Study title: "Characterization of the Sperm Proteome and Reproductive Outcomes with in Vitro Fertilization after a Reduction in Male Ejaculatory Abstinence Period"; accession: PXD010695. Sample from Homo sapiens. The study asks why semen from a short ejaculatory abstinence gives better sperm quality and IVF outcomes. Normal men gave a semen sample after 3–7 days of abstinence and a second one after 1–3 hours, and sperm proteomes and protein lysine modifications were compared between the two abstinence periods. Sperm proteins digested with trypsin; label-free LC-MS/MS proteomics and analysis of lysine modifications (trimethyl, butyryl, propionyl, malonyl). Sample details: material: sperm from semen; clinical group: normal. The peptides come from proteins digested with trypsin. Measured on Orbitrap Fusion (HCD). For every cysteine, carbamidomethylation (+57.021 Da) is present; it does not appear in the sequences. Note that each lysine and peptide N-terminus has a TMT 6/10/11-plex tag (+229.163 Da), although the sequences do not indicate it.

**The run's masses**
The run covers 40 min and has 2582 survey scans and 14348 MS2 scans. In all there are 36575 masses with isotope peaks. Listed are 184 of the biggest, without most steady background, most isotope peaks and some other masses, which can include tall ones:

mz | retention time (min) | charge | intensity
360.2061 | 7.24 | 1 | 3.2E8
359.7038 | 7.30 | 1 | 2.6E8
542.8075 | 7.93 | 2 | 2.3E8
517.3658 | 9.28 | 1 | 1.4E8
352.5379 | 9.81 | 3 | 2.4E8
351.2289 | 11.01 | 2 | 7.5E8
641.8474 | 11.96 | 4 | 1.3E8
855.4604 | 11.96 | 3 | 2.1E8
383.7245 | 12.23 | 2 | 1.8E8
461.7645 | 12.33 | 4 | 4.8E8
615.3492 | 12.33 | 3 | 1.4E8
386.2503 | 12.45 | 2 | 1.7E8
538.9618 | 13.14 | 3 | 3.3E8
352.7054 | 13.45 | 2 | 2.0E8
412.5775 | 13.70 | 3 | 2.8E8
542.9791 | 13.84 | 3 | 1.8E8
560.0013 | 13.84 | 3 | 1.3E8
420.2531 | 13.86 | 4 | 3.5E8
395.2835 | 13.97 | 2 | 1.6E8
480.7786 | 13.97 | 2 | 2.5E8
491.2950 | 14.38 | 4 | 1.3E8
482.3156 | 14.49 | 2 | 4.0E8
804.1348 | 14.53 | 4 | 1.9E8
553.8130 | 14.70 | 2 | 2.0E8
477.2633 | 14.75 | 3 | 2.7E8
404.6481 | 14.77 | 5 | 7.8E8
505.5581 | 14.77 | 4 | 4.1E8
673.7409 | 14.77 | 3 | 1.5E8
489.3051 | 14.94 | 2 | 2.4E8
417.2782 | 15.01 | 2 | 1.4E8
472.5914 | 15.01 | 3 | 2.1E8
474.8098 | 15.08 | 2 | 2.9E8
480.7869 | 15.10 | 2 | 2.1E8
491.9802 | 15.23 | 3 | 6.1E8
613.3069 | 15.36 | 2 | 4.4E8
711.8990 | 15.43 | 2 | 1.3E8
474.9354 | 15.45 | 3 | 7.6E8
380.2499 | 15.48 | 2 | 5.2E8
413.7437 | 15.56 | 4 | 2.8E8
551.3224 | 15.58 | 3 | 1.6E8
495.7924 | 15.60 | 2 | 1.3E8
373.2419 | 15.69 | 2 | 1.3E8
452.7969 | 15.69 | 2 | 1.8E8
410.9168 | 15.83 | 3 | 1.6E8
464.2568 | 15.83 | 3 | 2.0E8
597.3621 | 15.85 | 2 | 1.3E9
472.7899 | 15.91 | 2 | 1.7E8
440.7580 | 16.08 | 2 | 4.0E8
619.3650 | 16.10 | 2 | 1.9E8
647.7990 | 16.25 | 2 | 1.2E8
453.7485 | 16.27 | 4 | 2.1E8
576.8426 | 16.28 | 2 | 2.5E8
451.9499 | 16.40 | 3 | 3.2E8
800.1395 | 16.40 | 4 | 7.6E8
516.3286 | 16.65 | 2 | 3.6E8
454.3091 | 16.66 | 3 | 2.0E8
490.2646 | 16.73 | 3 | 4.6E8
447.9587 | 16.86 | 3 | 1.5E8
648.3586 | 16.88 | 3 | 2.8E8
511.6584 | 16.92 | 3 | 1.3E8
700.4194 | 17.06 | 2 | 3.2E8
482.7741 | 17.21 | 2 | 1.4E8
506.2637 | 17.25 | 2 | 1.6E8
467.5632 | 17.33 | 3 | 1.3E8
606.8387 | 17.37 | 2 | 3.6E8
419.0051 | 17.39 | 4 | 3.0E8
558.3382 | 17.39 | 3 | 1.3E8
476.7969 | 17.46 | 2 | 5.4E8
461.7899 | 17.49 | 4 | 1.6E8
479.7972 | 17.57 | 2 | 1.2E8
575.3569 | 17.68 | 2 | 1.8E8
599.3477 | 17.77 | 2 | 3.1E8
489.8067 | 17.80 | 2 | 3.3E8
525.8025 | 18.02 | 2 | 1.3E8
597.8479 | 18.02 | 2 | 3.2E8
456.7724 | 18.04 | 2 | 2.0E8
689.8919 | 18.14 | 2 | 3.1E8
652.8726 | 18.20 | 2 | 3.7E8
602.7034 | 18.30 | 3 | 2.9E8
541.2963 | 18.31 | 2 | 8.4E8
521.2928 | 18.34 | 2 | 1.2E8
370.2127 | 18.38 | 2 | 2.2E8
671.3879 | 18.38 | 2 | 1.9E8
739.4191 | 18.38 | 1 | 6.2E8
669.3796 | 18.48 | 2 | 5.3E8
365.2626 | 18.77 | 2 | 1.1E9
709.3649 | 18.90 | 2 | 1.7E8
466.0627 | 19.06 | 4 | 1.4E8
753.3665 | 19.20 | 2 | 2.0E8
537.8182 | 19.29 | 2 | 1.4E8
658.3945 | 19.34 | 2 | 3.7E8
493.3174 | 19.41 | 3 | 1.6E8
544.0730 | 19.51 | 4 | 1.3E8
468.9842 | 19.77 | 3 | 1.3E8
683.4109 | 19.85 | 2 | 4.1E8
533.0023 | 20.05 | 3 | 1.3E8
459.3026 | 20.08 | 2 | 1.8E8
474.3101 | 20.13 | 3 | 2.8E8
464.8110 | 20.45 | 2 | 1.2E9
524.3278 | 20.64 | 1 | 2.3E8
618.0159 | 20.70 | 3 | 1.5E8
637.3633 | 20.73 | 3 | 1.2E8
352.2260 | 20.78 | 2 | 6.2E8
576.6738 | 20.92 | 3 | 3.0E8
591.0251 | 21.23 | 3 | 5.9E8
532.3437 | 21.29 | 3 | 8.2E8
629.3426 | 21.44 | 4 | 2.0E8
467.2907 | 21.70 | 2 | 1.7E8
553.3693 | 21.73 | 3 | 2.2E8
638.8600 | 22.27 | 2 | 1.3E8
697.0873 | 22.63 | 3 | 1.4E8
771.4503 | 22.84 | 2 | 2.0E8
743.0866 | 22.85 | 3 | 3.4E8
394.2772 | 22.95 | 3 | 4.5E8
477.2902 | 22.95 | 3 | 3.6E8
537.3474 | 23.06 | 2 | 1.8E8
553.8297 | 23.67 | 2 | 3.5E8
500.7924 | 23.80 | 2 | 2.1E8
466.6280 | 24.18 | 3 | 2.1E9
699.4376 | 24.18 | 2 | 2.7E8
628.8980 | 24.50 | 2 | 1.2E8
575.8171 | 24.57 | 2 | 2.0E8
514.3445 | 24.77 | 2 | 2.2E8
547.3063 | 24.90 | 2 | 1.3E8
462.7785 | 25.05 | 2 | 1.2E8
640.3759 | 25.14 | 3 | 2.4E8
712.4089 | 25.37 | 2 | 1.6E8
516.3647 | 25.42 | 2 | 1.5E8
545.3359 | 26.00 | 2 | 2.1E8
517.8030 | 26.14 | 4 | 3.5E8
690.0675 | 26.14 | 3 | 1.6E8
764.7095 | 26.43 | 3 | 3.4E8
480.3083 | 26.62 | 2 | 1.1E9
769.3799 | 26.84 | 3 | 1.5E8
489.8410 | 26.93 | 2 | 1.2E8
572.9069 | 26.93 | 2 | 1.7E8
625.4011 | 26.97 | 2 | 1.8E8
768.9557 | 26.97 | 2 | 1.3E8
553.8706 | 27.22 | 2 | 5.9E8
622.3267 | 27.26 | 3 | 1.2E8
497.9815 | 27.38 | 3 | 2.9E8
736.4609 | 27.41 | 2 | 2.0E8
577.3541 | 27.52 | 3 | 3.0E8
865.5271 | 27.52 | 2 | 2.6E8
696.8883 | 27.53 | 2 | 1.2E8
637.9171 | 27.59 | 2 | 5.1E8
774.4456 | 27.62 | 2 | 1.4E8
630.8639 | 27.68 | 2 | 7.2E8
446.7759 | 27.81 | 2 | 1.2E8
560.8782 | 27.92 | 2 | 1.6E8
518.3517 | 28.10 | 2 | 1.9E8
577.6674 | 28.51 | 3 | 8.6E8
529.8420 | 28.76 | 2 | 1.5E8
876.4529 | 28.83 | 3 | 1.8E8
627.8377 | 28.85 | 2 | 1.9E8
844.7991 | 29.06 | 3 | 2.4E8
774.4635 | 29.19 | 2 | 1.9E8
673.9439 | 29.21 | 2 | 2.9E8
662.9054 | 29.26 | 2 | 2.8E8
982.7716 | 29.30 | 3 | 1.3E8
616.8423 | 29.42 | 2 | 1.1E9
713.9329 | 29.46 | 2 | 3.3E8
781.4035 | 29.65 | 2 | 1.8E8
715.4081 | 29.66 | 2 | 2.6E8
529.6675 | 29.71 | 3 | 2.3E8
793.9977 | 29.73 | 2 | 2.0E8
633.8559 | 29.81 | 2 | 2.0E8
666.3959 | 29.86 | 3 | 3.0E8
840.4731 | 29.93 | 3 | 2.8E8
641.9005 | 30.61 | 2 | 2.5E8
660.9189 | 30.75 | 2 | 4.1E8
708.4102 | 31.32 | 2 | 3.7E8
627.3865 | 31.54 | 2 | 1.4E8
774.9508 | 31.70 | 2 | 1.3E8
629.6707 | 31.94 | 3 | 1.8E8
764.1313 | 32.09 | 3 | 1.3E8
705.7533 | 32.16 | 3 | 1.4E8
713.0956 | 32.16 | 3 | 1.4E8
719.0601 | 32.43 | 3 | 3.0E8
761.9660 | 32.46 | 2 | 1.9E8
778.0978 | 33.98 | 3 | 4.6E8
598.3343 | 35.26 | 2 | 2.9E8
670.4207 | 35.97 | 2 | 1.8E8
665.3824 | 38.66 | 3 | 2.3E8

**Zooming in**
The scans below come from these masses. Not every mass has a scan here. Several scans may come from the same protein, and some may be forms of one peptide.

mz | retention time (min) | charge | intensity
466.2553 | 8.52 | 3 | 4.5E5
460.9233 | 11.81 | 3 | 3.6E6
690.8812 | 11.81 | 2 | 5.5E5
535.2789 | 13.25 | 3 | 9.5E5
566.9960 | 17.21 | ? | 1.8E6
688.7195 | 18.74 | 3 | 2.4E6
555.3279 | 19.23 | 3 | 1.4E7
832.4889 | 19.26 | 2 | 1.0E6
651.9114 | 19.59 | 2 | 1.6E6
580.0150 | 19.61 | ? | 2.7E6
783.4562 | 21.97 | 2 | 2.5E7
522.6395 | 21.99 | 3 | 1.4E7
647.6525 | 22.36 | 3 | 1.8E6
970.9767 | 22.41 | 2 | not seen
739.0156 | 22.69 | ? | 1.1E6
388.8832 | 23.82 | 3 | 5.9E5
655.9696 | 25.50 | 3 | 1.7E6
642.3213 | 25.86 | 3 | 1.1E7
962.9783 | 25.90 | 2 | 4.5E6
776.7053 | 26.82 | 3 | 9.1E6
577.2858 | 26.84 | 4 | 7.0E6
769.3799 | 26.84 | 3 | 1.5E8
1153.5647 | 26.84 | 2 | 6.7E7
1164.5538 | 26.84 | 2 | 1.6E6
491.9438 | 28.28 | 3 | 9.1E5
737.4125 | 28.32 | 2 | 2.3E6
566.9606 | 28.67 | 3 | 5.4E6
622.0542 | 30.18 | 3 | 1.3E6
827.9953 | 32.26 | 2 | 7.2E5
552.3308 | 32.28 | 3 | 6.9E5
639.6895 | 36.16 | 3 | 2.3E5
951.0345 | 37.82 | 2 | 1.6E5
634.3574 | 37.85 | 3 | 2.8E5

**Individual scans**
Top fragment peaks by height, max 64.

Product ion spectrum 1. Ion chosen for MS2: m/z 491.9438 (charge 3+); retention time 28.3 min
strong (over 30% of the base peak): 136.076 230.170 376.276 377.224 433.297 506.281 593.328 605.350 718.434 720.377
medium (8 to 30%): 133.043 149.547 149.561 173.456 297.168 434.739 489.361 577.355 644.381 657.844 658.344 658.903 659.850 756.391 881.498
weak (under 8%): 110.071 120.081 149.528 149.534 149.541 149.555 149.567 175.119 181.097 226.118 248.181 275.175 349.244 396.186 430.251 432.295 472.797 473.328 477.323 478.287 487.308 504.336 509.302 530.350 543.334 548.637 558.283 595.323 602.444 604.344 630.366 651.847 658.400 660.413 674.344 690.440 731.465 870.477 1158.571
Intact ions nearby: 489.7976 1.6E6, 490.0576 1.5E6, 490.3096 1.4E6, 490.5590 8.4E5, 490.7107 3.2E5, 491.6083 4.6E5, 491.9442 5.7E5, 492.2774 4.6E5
Plausible peptides:
1) FEVLYCGK (0.99)
From: TBC1 domain family member 4 (TBC1D4, O60343)
Interpreted peaks: y1 376.276, y2 433.297, y3 593.328, y3(2+) 297.168, y4 756.391, b2 506.281, b3 605.350, b4 718.434, b5 881.498, a1 349.244, a2 478.287, a3 577.355, a4 690.440, imm F 120.081, imm C(cam) 133.043, imm Y 136.076, whole tag 230.170

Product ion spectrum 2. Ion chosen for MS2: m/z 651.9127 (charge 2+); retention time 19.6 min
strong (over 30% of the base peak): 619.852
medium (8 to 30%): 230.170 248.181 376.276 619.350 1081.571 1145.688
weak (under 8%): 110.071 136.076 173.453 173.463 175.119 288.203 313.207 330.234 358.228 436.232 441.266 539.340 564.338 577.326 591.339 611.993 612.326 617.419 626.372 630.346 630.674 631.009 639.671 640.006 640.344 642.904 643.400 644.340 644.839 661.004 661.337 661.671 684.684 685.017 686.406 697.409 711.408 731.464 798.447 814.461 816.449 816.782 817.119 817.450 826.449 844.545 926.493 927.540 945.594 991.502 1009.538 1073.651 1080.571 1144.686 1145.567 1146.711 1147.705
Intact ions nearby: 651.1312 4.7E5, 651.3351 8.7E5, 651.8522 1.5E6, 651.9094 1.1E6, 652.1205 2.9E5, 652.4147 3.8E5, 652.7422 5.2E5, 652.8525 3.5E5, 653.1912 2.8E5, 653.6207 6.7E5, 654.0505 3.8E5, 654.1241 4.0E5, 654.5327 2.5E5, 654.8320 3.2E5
Plausible peptides:
1) QTLNQLK (0.90)
From: CCR4-NOT transcription complex subunit 10 (CNOT10, Q9H9A5)
Interpreted peaks: y1 376.276, y3 617.419, y4 731.464, y5 844.545, y6 945.594, b1 358.228, b4 686.406, b5 814.461, b6 927.540, b2-18 441.266, a1 330.234, precursor-18(2+) 642.904, precursor-17(2+) 643.400, whole tag 230.170

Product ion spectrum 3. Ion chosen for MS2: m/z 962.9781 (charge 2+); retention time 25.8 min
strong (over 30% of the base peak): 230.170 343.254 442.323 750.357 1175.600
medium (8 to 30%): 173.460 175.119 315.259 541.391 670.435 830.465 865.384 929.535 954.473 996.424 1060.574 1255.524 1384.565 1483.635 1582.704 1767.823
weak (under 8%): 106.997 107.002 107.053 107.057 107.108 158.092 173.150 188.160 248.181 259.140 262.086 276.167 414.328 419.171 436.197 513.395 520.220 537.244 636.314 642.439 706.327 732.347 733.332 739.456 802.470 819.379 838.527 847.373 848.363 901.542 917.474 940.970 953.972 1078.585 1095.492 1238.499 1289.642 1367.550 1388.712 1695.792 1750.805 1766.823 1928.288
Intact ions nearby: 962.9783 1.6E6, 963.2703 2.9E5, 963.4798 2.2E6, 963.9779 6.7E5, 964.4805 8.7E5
Plausible peptides:
1) LVVECVMN(deam)NVTCTR (0.99)
From: Fatty acid-binding protein 5 (FABP5, Q01469)
Interpreted peaks: y1 175.119, y2 276.167, y3 436.197, y4 537.244, y5 636.314, y6 750.357, y7 865.384, y8 996.424, y9 1095.492, y10 1255.524, y11 1384.565, y12 1483.635, y13 1582.704, b1 343.254, b2 442.323, b3 541.391, b4 670.435, b5 830.465, b6 929.535, b7 1060.574, b8 1175.600, b9 1289.642, b10 1388.712, y1-17 158.092, y2-17 259.140, y3-17 419.171, y4-17 520.220, y6-18 732.347, y6-17 733.332, y7-18 847.373, y7-17 848.363, y10-17 1238.499, y11-17 1367.550, a1 315.259, a2 414.328, a3 513.395, a4 642.439, a5 802.470, a6 901.542, precursor-18(2+) 953.972, precursor-17(2+) 954.473, internal TC 262.086, whole tag 230.170

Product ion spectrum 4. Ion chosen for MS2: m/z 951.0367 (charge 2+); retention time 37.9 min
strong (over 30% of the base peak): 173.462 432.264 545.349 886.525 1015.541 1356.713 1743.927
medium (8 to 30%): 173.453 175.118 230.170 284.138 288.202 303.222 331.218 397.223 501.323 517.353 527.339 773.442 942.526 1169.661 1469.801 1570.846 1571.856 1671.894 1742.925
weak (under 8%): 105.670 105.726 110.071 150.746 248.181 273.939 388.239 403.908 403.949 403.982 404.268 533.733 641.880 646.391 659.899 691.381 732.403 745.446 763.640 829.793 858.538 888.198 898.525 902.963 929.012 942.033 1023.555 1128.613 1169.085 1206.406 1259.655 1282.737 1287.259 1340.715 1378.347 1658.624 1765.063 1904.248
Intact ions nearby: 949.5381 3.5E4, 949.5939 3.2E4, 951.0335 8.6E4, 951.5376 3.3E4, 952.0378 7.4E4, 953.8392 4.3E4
Plausible peptides:
1) TTLPMLPWLMAEIR (0.99)
From: TBC1 domain family member 4 (TBC1D4, O60343)
Interpreted peaks: y1 175.118, y2 288.202, y6 732.403, y8 1015.541, y9 1128.613, y10 1259.655, y11 1356.713, y12 1469.801, y13 1570.846, b1 331.218, b2 432.264, b3 545.349, b5 773.442, b6 886.525, b8 1169.661, b9 1282.737, b3-18 527.339, a1 303.222, a2 404.268, a3 517.353, a5 745.446, precursor-18(2+) 942.033, precursor-17(2+) 942.526, internal PW 284.138, internal LPW 397.223, whole tag 230.170, y13 13C 1571.856

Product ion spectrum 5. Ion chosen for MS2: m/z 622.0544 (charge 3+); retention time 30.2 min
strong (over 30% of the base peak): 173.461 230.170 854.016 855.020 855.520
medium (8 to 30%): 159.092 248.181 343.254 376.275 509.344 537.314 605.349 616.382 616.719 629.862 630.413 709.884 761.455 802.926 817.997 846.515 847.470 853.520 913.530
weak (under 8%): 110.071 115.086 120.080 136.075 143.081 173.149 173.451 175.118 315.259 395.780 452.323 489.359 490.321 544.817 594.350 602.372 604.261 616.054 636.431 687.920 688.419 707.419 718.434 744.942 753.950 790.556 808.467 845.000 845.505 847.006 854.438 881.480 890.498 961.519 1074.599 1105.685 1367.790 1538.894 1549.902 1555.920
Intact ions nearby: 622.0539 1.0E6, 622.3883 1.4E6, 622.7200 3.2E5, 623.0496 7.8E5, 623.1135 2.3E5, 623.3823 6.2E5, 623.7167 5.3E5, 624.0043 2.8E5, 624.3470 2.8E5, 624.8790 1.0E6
Plausible peptides:
1) IFDLENLGKK (0.99)
From: Aspartoacylase (ASPA, P45381)
Interpreted peaks: y1 376.275, y3 790.556, y3(2+) 395.780, y4(2+) 452.323, y5(2+) 509.344, y7(2+) 630.413, y8(2+) 687.920, y9(2+) 761.455, b1 343.254, b2 490.321, b3 605.349, b4 718.434, b5 847.470, b6 961.519, b7 1074.599, b9(2+) 744.942, a1 315.259, precursor-18(3+) 616.054, precursor-17(3+) 616.382, imm F 120.080, whole tag 230.170, precursor-17(3+) 13C 616.719, y8(2+) 13C 688.419

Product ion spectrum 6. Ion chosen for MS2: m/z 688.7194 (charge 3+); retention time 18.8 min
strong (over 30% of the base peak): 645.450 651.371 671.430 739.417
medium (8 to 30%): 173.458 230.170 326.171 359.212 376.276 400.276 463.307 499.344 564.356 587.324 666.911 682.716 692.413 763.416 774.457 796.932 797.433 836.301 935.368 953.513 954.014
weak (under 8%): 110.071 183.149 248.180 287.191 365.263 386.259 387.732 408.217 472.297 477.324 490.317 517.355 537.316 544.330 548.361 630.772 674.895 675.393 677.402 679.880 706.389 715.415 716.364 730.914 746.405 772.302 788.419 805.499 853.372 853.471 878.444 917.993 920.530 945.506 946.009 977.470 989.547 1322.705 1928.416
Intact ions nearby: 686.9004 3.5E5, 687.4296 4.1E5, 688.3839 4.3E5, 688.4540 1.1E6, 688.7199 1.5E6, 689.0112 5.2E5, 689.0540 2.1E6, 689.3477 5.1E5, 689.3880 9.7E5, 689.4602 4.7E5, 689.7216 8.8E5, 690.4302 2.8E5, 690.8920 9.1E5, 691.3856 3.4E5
Plausible peptides: no peptide assigned

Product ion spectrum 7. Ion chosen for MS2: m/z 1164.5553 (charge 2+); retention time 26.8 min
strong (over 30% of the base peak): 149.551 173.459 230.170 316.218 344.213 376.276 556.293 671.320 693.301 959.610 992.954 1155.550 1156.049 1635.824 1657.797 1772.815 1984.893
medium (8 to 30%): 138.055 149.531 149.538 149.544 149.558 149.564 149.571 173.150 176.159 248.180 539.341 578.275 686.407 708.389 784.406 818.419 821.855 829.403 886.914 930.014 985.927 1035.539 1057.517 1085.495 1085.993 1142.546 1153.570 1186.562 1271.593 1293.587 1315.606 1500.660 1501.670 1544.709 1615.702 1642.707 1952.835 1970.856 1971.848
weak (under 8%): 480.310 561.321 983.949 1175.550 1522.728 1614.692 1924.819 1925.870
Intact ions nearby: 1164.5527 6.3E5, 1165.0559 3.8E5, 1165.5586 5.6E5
Plausible peptides:
1) NPDDITQEEYGEFYK and a sodium ion in place of a proton (+21.982 Da), position not fixed by the fragments (0.90)
From: Heat shock protein HSP 90-beta (HSP90AB1, P08238)
Interpreted peaks: y1 376.276, y2 539.341, y3 686.407, y6 1035.539, y7 1186.562, y8 1315.606, y10 1544.709, y11 1657.797, y11(2+) 829.403, y12 1772.815, y12(2+) 886.914, y14 1984.893, y14(2+) 992.954, b1 344.213, b3 556.293, b4 671.320, b5 784.406, b8 1142.546, b9 1293.587, b12 1642.707, b14 1952.835, y14-18(2+) 983.949, a1 316.218, precursor-18(2+) 1155.550, precursor-17(2+) 1156.049, whole tag 230.170

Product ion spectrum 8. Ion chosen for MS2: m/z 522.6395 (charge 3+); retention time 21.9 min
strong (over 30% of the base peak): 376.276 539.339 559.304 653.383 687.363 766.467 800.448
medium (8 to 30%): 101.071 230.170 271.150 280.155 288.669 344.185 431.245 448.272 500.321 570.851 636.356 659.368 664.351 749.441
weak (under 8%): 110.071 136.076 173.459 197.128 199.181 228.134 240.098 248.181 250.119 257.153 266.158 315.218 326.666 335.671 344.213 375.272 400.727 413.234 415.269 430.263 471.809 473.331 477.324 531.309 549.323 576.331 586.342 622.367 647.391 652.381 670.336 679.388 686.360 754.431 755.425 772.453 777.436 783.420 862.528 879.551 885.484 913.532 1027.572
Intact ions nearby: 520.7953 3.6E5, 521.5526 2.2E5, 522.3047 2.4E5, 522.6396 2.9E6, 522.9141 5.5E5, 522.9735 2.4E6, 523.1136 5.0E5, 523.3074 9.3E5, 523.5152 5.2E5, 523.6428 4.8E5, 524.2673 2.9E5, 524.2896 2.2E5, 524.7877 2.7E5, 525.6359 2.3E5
Plausible peptides:
1) VDNEILNYK (0.90)
From: Actin-binding LIM protein 3 (ABLIM3, O94929)
Interpreted peaks: y1 376.276, y2 539.339, y3 653.383, y4 766.467, y5 879.551, b7 1027.572, y3-17 636.356, y4-17 749.441, y5-17 862.528, internal LN 228.134, imm Y 136.076, whole tag 230.170

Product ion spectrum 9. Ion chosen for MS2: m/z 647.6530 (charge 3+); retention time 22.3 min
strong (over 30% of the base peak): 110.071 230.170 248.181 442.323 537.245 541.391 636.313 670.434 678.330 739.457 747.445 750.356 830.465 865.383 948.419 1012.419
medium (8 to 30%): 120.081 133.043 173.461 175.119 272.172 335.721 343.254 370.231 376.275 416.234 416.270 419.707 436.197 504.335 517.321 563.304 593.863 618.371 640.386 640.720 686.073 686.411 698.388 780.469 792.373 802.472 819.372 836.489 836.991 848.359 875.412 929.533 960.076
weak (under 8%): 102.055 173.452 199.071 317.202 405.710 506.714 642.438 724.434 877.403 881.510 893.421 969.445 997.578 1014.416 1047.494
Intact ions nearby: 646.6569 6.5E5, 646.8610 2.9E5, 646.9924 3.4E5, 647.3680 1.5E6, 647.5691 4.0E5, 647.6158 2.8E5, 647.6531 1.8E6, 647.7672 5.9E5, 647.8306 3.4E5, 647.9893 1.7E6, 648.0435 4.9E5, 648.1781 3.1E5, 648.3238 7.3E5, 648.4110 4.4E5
Against scan 3, the neutral mass is about 16.00 Da heavier. Recurring here: scan 3's b5, b6, y1, y3, y4, y5, y6 and y7. Moved by the same mass: that scan's y8 to 1012.419.
Plausible peptides:
1) LVVECVM(ox)N(deam)NVTCTR (0.95)
From: Fatty acid-binding protein 5 (FABP5, Q01469)
Interpreted peaks: y1 175.119, y3 436.197, y4 537.245, y5 636.313, y6 750.356, y7 865.383, y8 1012.419, y8(2+) 506.714, b1 343.254, b2 442.323, b3 541.391, b4 670.434, b5 830.465, b6 929.533, y7-17 848.359, y8-64 948.419, y9-64 1047.494, a4 642.438, a5 802.472, imm E 102.055, imm C(cam) 133.043, whole tag 230.170

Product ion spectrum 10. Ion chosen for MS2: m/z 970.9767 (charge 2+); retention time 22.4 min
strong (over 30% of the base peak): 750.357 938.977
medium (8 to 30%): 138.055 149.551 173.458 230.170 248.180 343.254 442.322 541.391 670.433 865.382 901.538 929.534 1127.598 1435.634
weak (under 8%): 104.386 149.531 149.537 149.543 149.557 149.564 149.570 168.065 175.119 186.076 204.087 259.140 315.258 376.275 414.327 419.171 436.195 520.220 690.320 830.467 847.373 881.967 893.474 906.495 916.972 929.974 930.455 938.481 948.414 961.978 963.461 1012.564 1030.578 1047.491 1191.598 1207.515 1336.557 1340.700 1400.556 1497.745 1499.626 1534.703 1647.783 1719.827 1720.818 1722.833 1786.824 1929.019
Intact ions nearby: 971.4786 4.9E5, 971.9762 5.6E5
Same neutral mass as scan 9, in a different charge state and at about the same time. Shared peaks include scan 9's b3, b4, b5, b6, y1, y3, y6 and y7.
Plausible peptides:
1) LVVECVM(ox)N(deam)NVTCTR (0.99)
From: Fatty acid-binding protein 5 (FABP5, Q01469)
Interpreted peaks: y1 175.119, y3 436.195, y6 750.357, y7 865.382, y11 1400.556, y12 1499.626, b1 343.254, b2 442.322, b3 541.391, b4 670.433, b5 830.467, b6 929.534, b8 1191.598, y2-17 259.140, y3-17 419.171, y4-17 520.220, y7-18 847.373, y8-64 948.414, y9-64 1047.491, y10-64 1207.515, y11-64 1336.557, y12-64 1435.634, y13-64 1534.703, b7-64 1012.564, b8-64 1127.598, b10-64 1340.700, b12-18 1647.783, a1 315.258, a2 414.327, a6 901.538, precursor-64(2+) 938.977, precursor-18(2+) 961.978, whole tag 230.170

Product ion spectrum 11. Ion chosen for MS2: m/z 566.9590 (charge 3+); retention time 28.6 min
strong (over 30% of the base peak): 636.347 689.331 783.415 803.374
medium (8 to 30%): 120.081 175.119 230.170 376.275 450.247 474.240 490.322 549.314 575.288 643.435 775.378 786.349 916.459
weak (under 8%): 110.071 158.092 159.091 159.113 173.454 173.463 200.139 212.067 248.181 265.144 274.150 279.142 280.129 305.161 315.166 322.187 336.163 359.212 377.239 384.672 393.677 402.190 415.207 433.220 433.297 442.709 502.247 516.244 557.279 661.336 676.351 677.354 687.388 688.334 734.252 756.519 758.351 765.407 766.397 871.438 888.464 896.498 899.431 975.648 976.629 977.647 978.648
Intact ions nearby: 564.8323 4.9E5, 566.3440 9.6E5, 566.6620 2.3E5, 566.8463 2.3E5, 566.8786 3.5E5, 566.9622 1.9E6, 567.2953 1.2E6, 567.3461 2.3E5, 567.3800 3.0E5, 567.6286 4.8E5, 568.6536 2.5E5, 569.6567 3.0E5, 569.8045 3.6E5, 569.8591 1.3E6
Plausible peptides:
1) EDTNNLFSVQFR (0.99)
From: Presequence protease, mitochondrial (PITRM1, Q5JRX3)
Interpreted peaks: y1 175.119, y2 322.187, y3 450.247, y4 549.314, y5 636.347, y6 783.415, y7 896.498, b1 359.212, b2 474.240, b3 575.288, b4 689.331, b5 803.374, b6 916.459, y1-17 158.092, y2-17 305.161, y3-17 433.220, y6-18 765.407, b3-18 557.279, b5-17 786.349, b6-17 899.431, a4 661.336, a5 775.378, a6 888.464, internal SVQ 315.166, imm F 120.081, whole tag 230.170

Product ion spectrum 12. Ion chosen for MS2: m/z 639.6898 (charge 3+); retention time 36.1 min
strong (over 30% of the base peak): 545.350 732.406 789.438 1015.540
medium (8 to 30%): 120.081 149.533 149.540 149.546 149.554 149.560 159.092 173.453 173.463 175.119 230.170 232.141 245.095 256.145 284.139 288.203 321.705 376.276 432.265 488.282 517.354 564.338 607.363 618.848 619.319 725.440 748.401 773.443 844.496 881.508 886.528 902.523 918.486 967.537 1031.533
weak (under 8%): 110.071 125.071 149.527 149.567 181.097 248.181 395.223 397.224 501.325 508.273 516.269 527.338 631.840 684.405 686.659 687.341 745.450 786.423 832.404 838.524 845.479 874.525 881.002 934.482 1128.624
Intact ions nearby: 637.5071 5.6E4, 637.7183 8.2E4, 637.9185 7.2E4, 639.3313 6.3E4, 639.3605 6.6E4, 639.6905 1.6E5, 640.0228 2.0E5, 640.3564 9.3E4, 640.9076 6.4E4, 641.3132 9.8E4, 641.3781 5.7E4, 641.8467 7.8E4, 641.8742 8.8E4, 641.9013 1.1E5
Against scan 4, the neutral mass is about 15.99 Da heavier. Shared peaks include that scan's b2, b3, y1, y2, y6, y8 and y9. Shifted by that mass: scan 4's b5 to 789.438, b6 to 902.523.
Plausible peptides:
1) TTLPM(ox)LPWLMAEIR (0.99)
From: TBC1 domain family member 4 (TBC1D4, O60343)
Interpreted peaks: y1 175.119, y2 288.203, y4 488.282, y5 619.319, y6 732.406, y7 918.486, y8 1015.540, y8(2+) 508.273, y9 1128.624, b2 432.265, b3 545.350, b5 789.438, b6 902.523, b3-18 527.338, b5-64 725.440, b6-64 838.524, a3 517.354, a6 874.525, internal PM(ox) 245.095, internal PW-28 256.145, internal PW 284.139, internal LPW 397.224, imm W 159.092, whole tag 230.170

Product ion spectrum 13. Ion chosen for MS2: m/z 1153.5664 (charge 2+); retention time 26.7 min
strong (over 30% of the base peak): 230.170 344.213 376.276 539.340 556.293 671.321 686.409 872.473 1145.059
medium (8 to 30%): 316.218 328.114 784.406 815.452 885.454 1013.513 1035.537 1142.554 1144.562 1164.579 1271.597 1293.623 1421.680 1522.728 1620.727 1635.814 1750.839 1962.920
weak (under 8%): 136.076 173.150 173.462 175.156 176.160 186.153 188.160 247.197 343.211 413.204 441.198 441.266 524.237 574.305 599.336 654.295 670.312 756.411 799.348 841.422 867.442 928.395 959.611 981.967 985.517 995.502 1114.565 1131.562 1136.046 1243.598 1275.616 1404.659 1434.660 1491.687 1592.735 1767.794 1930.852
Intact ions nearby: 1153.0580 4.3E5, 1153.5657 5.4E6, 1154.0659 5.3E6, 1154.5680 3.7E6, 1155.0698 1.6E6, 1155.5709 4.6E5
Relative to scan 7, this peptide measures about 21.98 Da lighter. Recurring here: that scan's b3, b4, b5, b8, y1, y2, y3 and y6. Moved by the same mass: that scan's b9 to 1271.597, b12 to 1620.727, b14 to 1930.852, y7 to 1164.579, y8 to 1293.623.
Plausible peptides:
1) NPDDITQEEYGEFYK (0.99)
From: Heat shock protein HSP 90-beta (HSP90AB1, P08238)
Interpreted peaks: y1 376.276, y2 539.340, y3 686.409, y4 815.452, y5 872.473, y6 1035.537, y7 1164.579, y8 1293.623, y9 1421.680, y10 1522.728, y11 1635.814, y12 1750.839, y14 1962.920, y14(2+) 981.967, b1 344.213, b2 441.266, b3 556.293, b4 671.321, b5 784.406, b6 885.454, b7 1013.513, b8 1142.554, b9 1271.597, b10 1434.660, b11 1491.687, b12 1620.727, b13 1767.794, b14 1930.852, y8-18 1275.616, y9-17 1404.659, b4-17 654.295, b6-18 867.442, b7-18 995.502, a1 316.218, a5 756.411, a7 985.517, a8 1114.565, a9 1243.598, a12 1592.735, precursor-18(2+) 1144.562, precursor-17(2+) 1145.059, internal PDD 328.114, internal PDDI 441.198, imm Y 136.076, whole tag 230.170

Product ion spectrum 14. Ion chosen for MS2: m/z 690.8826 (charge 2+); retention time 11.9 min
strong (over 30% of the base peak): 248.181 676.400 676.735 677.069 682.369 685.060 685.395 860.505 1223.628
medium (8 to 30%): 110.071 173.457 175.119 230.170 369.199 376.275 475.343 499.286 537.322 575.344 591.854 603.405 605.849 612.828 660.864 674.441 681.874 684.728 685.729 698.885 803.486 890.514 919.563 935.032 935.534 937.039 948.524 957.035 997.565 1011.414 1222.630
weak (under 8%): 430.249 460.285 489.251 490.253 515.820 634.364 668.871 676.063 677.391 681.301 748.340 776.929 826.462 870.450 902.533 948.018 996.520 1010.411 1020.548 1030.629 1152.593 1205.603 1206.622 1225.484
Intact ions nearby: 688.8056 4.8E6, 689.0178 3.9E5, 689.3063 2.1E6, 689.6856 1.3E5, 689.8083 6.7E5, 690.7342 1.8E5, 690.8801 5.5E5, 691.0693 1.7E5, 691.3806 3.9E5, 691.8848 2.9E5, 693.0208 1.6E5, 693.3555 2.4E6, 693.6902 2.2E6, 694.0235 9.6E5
Plausible peptides:
1) MEEETKR (0.85)
From: Phosphatidylinositol transfer protein alpha isoform (PITPNA, Q00169)
Interpreted peaks: y1 175.119, y6 1020.548, b2 490.253, b4 748.340, b6 1206.622, precursor-18(2+) 681.874, precursor-17(2+) 682.369, whole tag 230.170

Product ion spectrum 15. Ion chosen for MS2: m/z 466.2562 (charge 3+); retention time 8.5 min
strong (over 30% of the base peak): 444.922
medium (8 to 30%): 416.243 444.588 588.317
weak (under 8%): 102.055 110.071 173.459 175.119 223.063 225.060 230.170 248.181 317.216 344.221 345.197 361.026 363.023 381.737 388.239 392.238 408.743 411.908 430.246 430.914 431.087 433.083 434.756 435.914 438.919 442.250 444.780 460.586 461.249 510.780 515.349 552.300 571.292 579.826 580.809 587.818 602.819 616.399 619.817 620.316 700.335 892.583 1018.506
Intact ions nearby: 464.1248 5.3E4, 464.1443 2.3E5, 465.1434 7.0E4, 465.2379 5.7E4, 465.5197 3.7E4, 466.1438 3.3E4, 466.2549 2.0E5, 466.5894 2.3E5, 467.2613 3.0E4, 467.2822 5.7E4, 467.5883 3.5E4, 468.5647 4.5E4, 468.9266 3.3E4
Plausible peptides:
1) M(ox)EEETKR (0.90)
From: Phosphatidylinositol transfer protein alpha isoform (PITPNA, Q00169)
Interpreted peaks: y1 175.119, y3(2+) 317.216, y4(2+) 381.737, y6(2+) 510.780, y2-17 515.349, y3-17 616.399, b2-64 442.250, b3-64 571.292, b4-64 700.335, b6-18(2+) 602.819, precursor-64(3+) 444.922, precursor-17(3+) 460.586, imm E 102.055, whole tag 230.170

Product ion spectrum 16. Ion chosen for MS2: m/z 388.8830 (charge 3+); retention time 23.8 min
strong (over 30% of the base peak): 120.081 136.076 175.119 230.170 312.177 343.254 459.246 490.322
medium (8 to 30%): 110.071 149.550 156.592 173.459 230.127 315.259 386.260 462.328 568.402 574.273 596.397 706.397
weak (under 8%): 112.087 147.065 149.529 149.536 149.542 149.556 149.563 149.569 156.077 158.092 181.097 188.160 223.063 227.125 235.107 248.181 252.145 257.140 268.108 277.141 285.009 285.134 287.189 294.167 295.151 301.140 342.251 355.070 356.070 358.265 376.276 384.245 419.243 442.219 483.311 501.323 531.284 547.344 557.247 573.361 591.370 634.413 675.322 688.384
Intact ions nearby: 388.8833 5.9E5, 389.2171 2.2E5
Plausible peptides:
1) LFTN(deam)FHR (0.50)
2) IFTN(deam)FHR (0.50)
From: Phosphatidylinositol transfer protein alpha isoform (PITPNA, Q00169) (or a close relative)
Interpreted peaks (best match): y1 175.119, y2 312.177, y2(2+) 156.592, y3 459.246, y3(2+) 230.127, y4 574.273, y5 675.322, b1 343.254, b2 490.322, b3 591.370, b4 706.397, y1-17 158.092, y2-18 294.167, y2-17 295.151, y3-17 442.219, y4-17 557.247, b3-18 573.361, b4-18 688.384, a1 315.259, a2 462.328, internal FH-28 257.140, internal FH 285.134, imm H 110.071, imm R-17 112.087, imm F 120.081, whole tag 230.170

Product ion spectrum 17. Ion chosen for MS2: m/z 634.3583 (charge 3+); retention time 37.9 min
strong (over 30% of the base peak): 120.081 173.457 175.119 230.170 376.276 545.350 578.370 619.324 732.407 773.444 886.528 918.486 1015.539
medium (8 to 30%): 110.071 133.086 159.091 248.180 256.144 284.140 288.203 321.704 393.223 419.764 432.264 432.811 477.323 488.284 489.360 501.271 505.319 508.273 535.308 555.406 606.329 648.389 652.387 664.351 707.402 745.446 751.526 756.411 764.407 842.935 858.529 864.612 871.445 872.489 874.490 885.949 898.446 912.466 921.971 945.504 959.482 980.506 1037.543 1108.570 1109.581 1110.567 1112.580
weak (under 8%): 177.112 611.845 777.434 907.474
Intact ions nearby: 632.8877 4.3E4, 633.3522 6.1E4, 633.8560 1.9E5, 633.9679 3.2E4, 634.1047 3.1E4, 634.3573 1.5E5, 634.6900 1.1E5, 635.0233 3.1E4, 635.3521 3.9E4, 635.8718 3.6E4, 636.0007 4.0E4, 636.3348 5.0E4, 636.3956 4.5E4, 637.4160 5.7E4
Same neutral mass as scan 4, at another charge and at about the same time. Recurring here: that scan's b2, b3, b5, b6, y1, y2, y6 and y8.
Plausible peptides:
1) TTLPMLPWLMAEIR (0.99)
From: TBC1 domain family member 4 (TBC1D4, O60343)
Interpreted peaks: y1 175.119, y2 288.203, y4 488.284, y5 619.324, y6 732.407, y7 918.486, y8 1015.539, y8(2+) 508.273, b2 432.264, b3 545.350, b5 773.444, b6 886.528, a6 858.529, imm W 159.091, whole tag 230.170
Likely interfering peptide: GFTIPEAFR/2 at m/z 633.86, with y3 393.223, b3 535.308, b4 648.389, b5 745.446, b6 874.490

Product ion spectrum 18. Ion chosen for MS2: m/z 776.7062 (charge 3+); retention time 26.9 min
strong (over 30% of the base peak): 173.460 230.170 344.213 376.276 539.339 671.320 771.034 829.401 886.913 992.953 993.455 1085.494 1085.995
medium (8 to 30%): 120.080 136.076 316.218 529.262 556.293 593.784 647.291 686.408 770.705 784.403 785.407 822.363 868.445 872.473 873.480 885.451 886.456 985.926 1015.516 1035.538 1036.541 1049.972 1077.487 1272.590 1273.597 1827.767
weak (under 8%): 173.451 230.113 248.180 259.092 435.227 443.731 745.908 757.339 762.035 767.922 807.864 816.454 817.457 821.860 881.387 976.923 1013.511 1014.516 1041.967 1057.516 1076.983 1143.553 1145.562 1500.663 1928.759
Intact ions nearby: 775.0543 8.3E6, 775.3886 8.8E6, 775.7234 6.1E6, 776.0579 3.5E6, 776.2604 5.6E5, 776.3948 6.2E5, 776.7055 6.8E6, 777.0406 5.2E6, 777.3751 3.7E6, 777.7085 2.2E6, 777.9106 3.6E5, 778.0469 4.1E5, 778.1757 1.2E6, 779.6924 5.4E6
The same neutral mass as scan 7, in a different charge state and at about the same time. The peaks in common include scan 7's b5, y1, y2, y3, y6, y11(2+), y12(2+) and y14(2+).
Plausible peptides:
1) NPDDITQEEYGEFYK, carrying a sodium ion in place of a proton (+21.982 Da) at an undetermined site (0.90)
From: Heat shock protein HSP 90-beta (HSP90AB1, P08238)
Interpreted peaks: y1 376.276, y2 539.339, y3 686.408, y5 872.473, y6 1035.538, y7(2+) 593.784, y11(2+) 829.401, y12(2+) 886.913, y14(2+) 992.953, b1 344.213, b3 556.293, b4 671.320, b5 784.403, b6 885.451, b7 1013.511, a1 316.218, precursor-18(3+) 770.705, precursor-17(3+) 771.034, internal TQ 230.113, imm F 120.080, imm Y 136.076, whole tag 230.170, y5 13C 873.480, b6 13C 886.456, y14(2+) 13C 993.455, b7 13C 1014.516, y6 13C 1036.541

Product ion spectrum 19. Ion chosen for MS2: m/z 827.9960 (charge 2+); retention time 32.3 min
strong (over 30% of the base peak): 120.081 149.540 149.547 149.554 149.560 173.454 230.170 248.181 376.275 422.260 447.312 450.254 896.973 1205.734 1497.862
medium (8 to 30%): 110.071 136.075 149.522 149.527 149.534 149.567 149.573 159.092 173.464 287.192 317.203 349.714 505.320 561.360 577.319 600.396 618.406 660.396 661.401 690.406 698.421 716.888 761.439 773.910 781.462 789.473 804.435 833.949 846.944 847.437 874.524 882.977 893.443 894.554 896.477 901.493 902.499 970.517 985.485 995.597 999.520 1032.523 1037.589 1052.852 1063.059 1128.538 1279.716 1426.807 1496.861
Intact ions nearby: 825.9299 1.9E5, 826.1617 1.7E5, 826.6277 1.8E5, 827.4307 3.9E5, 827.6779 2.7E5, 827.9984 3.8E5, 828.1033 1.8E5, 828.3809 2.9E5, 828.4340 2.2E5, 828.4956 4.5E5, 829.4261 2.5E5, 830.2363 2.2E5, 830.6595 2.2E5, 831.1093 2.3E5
Plausible peptides:
1) GYPITLYLEK (0.99)
From: Heat shock protein HSP 90-beta (HSP90AB1, P08238) (or a close relative)
Interpreted peaks: y1 376.275, y2 505.320, y3 618.406, y4 781.462, y5 894.554, y6 995.597, y8 1205.734, b1 287.192, b2 450.254, b4 660.396, b5 761.439, b6 874.524, b7 1037.589, b9 1279.716, y3-18 600.396, a2 422.260, imm Y 136.075, whole tag 230.170

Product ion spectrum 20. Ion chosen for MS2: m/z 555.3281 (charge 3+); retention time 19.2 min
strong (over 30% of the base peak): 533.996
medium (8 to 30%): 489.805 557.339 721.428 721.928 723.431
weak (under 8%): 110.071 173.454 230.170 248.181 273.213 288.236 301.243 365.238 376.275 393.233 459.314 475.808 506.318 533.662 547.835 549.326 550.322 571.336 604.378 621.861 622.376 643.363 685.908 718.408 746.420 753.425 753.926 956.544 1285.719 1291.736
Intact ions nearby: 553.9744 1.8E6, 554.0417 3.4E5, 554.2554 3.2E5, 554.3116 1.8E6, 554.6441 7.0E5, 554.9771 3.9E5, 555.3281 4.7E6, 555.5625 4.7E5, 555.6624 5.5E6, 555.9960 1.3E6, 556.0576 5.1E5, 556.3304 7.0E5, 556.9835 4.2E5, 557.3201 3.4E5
Plausible peptides:
1) YIKDYM(ox)K (0.90)
From: Translationally-controlled tumor protein (TPT1, P13693) (or a close relative)
Interpreted peaks: y1 376.275, b1 393.233, b2 506.318, b4(2+) 489.805, b5(2+) 571.336, y2-64 459.314, y3-64 622.376, a1 365.238, precursor-64(3+) 533.996, precursor-18(3+) 549.326, whole tag 230.170

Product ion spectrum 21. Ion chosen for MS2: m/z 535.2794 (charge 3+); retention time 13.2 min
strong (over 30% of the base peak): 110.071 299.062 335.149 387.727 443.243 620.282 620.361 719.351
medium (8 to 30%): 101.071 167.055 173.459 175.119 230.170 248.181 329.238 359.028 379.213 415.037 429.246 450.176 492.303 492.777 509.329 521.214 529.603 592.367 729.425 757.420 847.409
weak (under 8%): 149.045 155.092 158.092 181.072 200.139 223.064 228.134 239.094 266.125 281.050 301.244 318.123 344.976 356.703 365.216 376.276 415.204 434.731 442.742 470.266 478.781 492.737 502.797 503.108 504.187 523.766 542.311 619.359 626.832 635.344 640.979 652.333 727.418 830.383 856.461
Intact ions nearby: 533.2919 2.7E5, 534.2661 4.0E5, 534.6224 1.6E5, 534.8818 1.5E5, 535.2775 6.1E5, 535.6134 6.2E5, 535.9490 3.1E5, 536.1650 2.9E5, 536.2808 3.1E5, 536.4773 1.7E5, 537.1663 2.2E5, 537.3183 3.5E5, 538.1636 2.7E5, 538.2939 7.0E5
Plausible peptides:
1) VYQHQVVAN(deam)CR (0.99)
From: Serine hydroxymethyltransferase, cytosolic (SHMT1, P34896)
Interpreted peaks: y1 175.119, y2 335.149, y3 450.176, y4 521.214, y5 620.282, y6 719.351, y7 847.409, y8(2+) 492.737, b1 329.238, b2 492.303, b3 620.361, b4 757.420, b4(2+) 379.213, b5(2+) 443.243, b6(2+) 492.777, b7(2+) 542.311, b9(2+) 635.344, y1-17 158.092, y2-17 318.123, y4-17 504.187, y7-17 830.383, b5-17(2+) 434.731, b9-17(2+) 626.832, a1 301.244, a3 592.367, a4 729.425, precursor-17(3+) 529.603, internal QV-28 200.139, internal QV 228.134, internal QH 266.125, imm Q 101.071, imm H 110.071, whole tag 230.170

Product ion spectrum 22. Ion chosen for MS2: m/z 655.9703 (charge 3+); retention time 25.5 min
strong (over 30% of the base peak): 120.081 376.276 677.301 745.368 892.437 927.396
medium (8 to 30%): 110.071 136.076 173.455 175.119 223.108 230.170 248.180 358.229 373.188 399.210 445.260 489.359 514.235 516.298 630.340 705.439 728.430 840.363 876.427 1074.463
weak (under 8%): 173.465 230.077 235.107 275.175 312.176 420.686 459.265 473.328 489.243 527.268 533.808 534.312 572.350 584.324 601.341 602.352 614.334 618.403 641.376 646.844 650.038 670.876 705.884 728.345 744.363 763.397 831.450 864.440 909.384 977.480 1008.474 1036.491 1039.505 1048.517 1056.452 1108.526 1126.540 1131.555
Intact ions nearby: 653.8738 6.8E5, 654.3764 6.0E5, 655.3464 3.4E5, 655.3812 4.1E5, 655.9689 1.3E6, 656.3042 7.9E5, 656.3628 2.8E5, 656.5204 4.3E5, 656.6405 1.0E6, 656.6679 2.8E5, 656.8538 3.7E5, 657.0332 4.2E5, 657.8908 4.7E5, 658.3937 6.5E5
Plausible peptides:
1) QSANDFFSYYDSHR (0.99)
From: Nuclear pore complex protein Nup205 (NUP205, Q92621)
Interpreted peaks: y1 175.119, y2 312.176, y3 399.210, y4 514.235, y5 677.301, y6 840.363, y6(2+) 420.686, y7 927.396, y8 1074.463, b1 358.229, b2 445.260, b3 516.298, b4 630.340, b5 745.368, b6 892.437, b7 1039.505, b8 1126.540, y7-18 909.384, y8-18 1056.452, b5-17 728.345, b8-18 1108.526, a6 864.440, internal ND 230.077, internal FS 235.107, imm H 110.071, imm F 120.081, imm Y 136.076, whole tag 230.170

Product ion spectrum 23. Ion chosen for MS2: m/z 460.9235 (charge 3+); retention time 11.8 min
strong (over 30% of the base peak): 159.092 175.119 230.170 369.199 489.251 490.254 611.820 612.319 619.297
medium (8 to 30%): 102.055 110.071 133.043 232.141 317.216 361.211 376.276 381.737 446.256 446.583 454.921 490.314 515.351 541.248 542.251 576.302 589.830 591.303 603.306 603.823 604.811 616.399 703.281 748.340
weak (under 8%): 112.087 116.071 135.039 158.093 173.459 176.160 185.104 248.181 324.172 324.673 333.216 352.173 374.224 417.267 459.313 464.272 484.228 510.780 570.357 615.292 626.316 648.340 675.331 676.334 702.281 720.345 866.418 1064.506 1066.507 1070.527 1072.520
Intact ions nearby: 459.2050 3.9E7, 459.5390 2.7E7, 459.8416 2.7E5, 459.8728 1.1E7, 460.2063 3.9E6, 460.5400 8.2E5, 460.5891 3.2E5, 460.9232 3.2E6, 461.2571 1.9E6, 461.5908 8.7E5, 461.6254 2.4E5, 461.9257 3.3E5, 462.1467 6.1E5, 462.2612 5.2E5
The same neutral mass as scan 14, at another charge and at about the same time. Recurring here: scan 14's b2, b4 and y1.
Plausible peptides:
1) MEEETKR (0.98)
From: Phosphatidylinositol transfer protein alpha isoform (PITPNA, Q00169)
Interpreted peaks: y1 175.119, y3(2+) 317.216, y4(2+) 381.737, y5(2+) 446.256, y6(2+) 510.780, b1 361.211, b2 490.254, b3 619.297, b4 748.340, b6(2+) 603.823, y1-17 158.093, y2-17 515.351, y3-17 616.399, a1 333.216, a3 591.303, a4 720.345, precursor-18(3+) 454.921, imm E 102.055, imm R-17 112.087, whole tag 230.170

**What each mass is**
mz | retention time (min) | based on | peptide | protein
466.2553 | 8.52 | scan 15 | M(ox)EEETKR | PITPNA
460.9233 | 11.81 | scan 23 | MEEETKR | PITPNA
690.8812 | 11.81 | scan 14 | MEEETKR | PITPNA
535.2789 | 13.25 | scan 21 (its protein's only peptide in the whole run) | VYQHQVVAN(deam)CR | SHMT1 (rests on one peptide)
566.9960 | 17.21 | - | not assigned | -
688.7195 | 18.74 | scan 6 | not assigned | -
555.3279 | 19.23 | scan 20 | YIKDYM(ox)K | TPT1 (or a close relative)
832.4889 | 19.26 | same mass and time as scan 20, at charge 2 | YIKDYM(ox)K | TPT1 (or a close relative)
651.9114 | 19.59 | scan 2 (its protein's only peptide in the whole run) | QTLNQLK | CNOT10 (rests on one peptide)
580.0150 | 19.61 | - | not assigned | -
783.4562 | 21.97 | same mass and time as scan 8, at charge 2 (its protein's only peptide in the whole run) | VDNEILNYK | ABLIM3 (rests on one peptide)
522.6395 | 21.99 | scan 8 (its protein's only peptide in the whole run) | VDNEILNYK | ABLIM3 (rests on one peptide)
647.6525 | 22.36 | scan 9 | LVVECVM(ox)N(deam)NVTCTR | FABP5
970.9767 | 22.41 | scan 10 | LVVECVM(ox)N(deam)NVTCTR | FABP5
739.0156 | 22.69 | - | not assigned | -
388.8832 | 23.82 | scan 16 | LFTN(deam)FHR (I or L uncertain) | PITPNA (or a close relative)
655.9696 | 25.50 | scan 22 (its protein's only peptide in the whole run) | QSANDFFSYYDSHR | NUP205 (rests on one peptide)
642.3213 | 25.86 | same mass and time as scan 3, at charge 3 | LVVECVMN(deam)NVTCTR | FABP5
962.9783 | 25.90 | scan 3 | LVVECVMN(deam)NVTCTR | FABP5
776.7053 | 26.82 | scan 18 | NPDDITQEEYGEFYK, carrying a sodium ion in place of a proton (+21.982 Da) at an undetermined site | HSP90AB1
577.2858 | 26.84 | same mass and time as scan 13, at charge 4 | NPDDITQEEYGEFYK | HSP90AB1
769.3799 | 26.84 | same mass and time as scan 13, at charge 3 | NPDDITQEEYGEFYK | HSP90AB1
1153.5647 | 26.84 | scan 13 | NPDDITQEEYGEFYK | HSP90AB1
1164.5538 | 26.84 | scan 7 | NPDDITQEEYGEFYK with a sodium ion in place of a proton (+21.982 Da); the site is not settled | HSP90AB1
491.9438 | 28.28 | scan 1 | FEVLYCGK | TBC1D4
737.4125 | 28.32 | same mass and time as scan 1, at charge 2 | FEVLYCGK | TBC1D4
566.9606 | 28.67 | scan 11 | EDTNNLFSVQFR | PITRM1
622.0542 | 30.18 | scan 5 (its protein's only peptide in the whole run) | IFDLENLGKK | ASPA (rests on one peptide)
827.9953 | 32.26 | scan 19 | GYPITLYLEK | HSP90AB1 (or a close relative)
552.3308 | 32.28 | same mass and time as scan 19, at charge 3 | GYPITLYLEK | HSP90AB1 (or a close relative)
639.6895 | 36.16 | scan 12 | TTLPM(ox)LPWLMAEIR | TBC1D4
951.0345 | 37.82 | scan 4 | TTLPMLPWLMAEIR | TBC1D4
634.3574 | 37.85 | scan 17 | TTLPMLPWLMAEIR | TBC1D4

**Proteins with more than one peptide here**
- Scans 1, 4, 12 and 17: 2 peptides of TBC1 domain family member 4 (TBC1D4, O60343). These scans cover residues 50-63 and 202-209 of its 1298 residues.
- Scans 7, 13, 18 and 19: 2 peptides of Heat shock protein HSP 90-beta (HSP90AB1, P08238). These scans cover residues 210-219 and 292-306 of its 724 residues. 1 of the peptides could also come from a close relative.
- Scans 14, 15, 16 and 23: 2 peptides of Phosphatidylinositol transfer protein alpha isoform (PITPNA, Q00169). These scans cover residues 220-226 and 246-252 of its 270 residues. 1 of the peptides could also come from a close relative.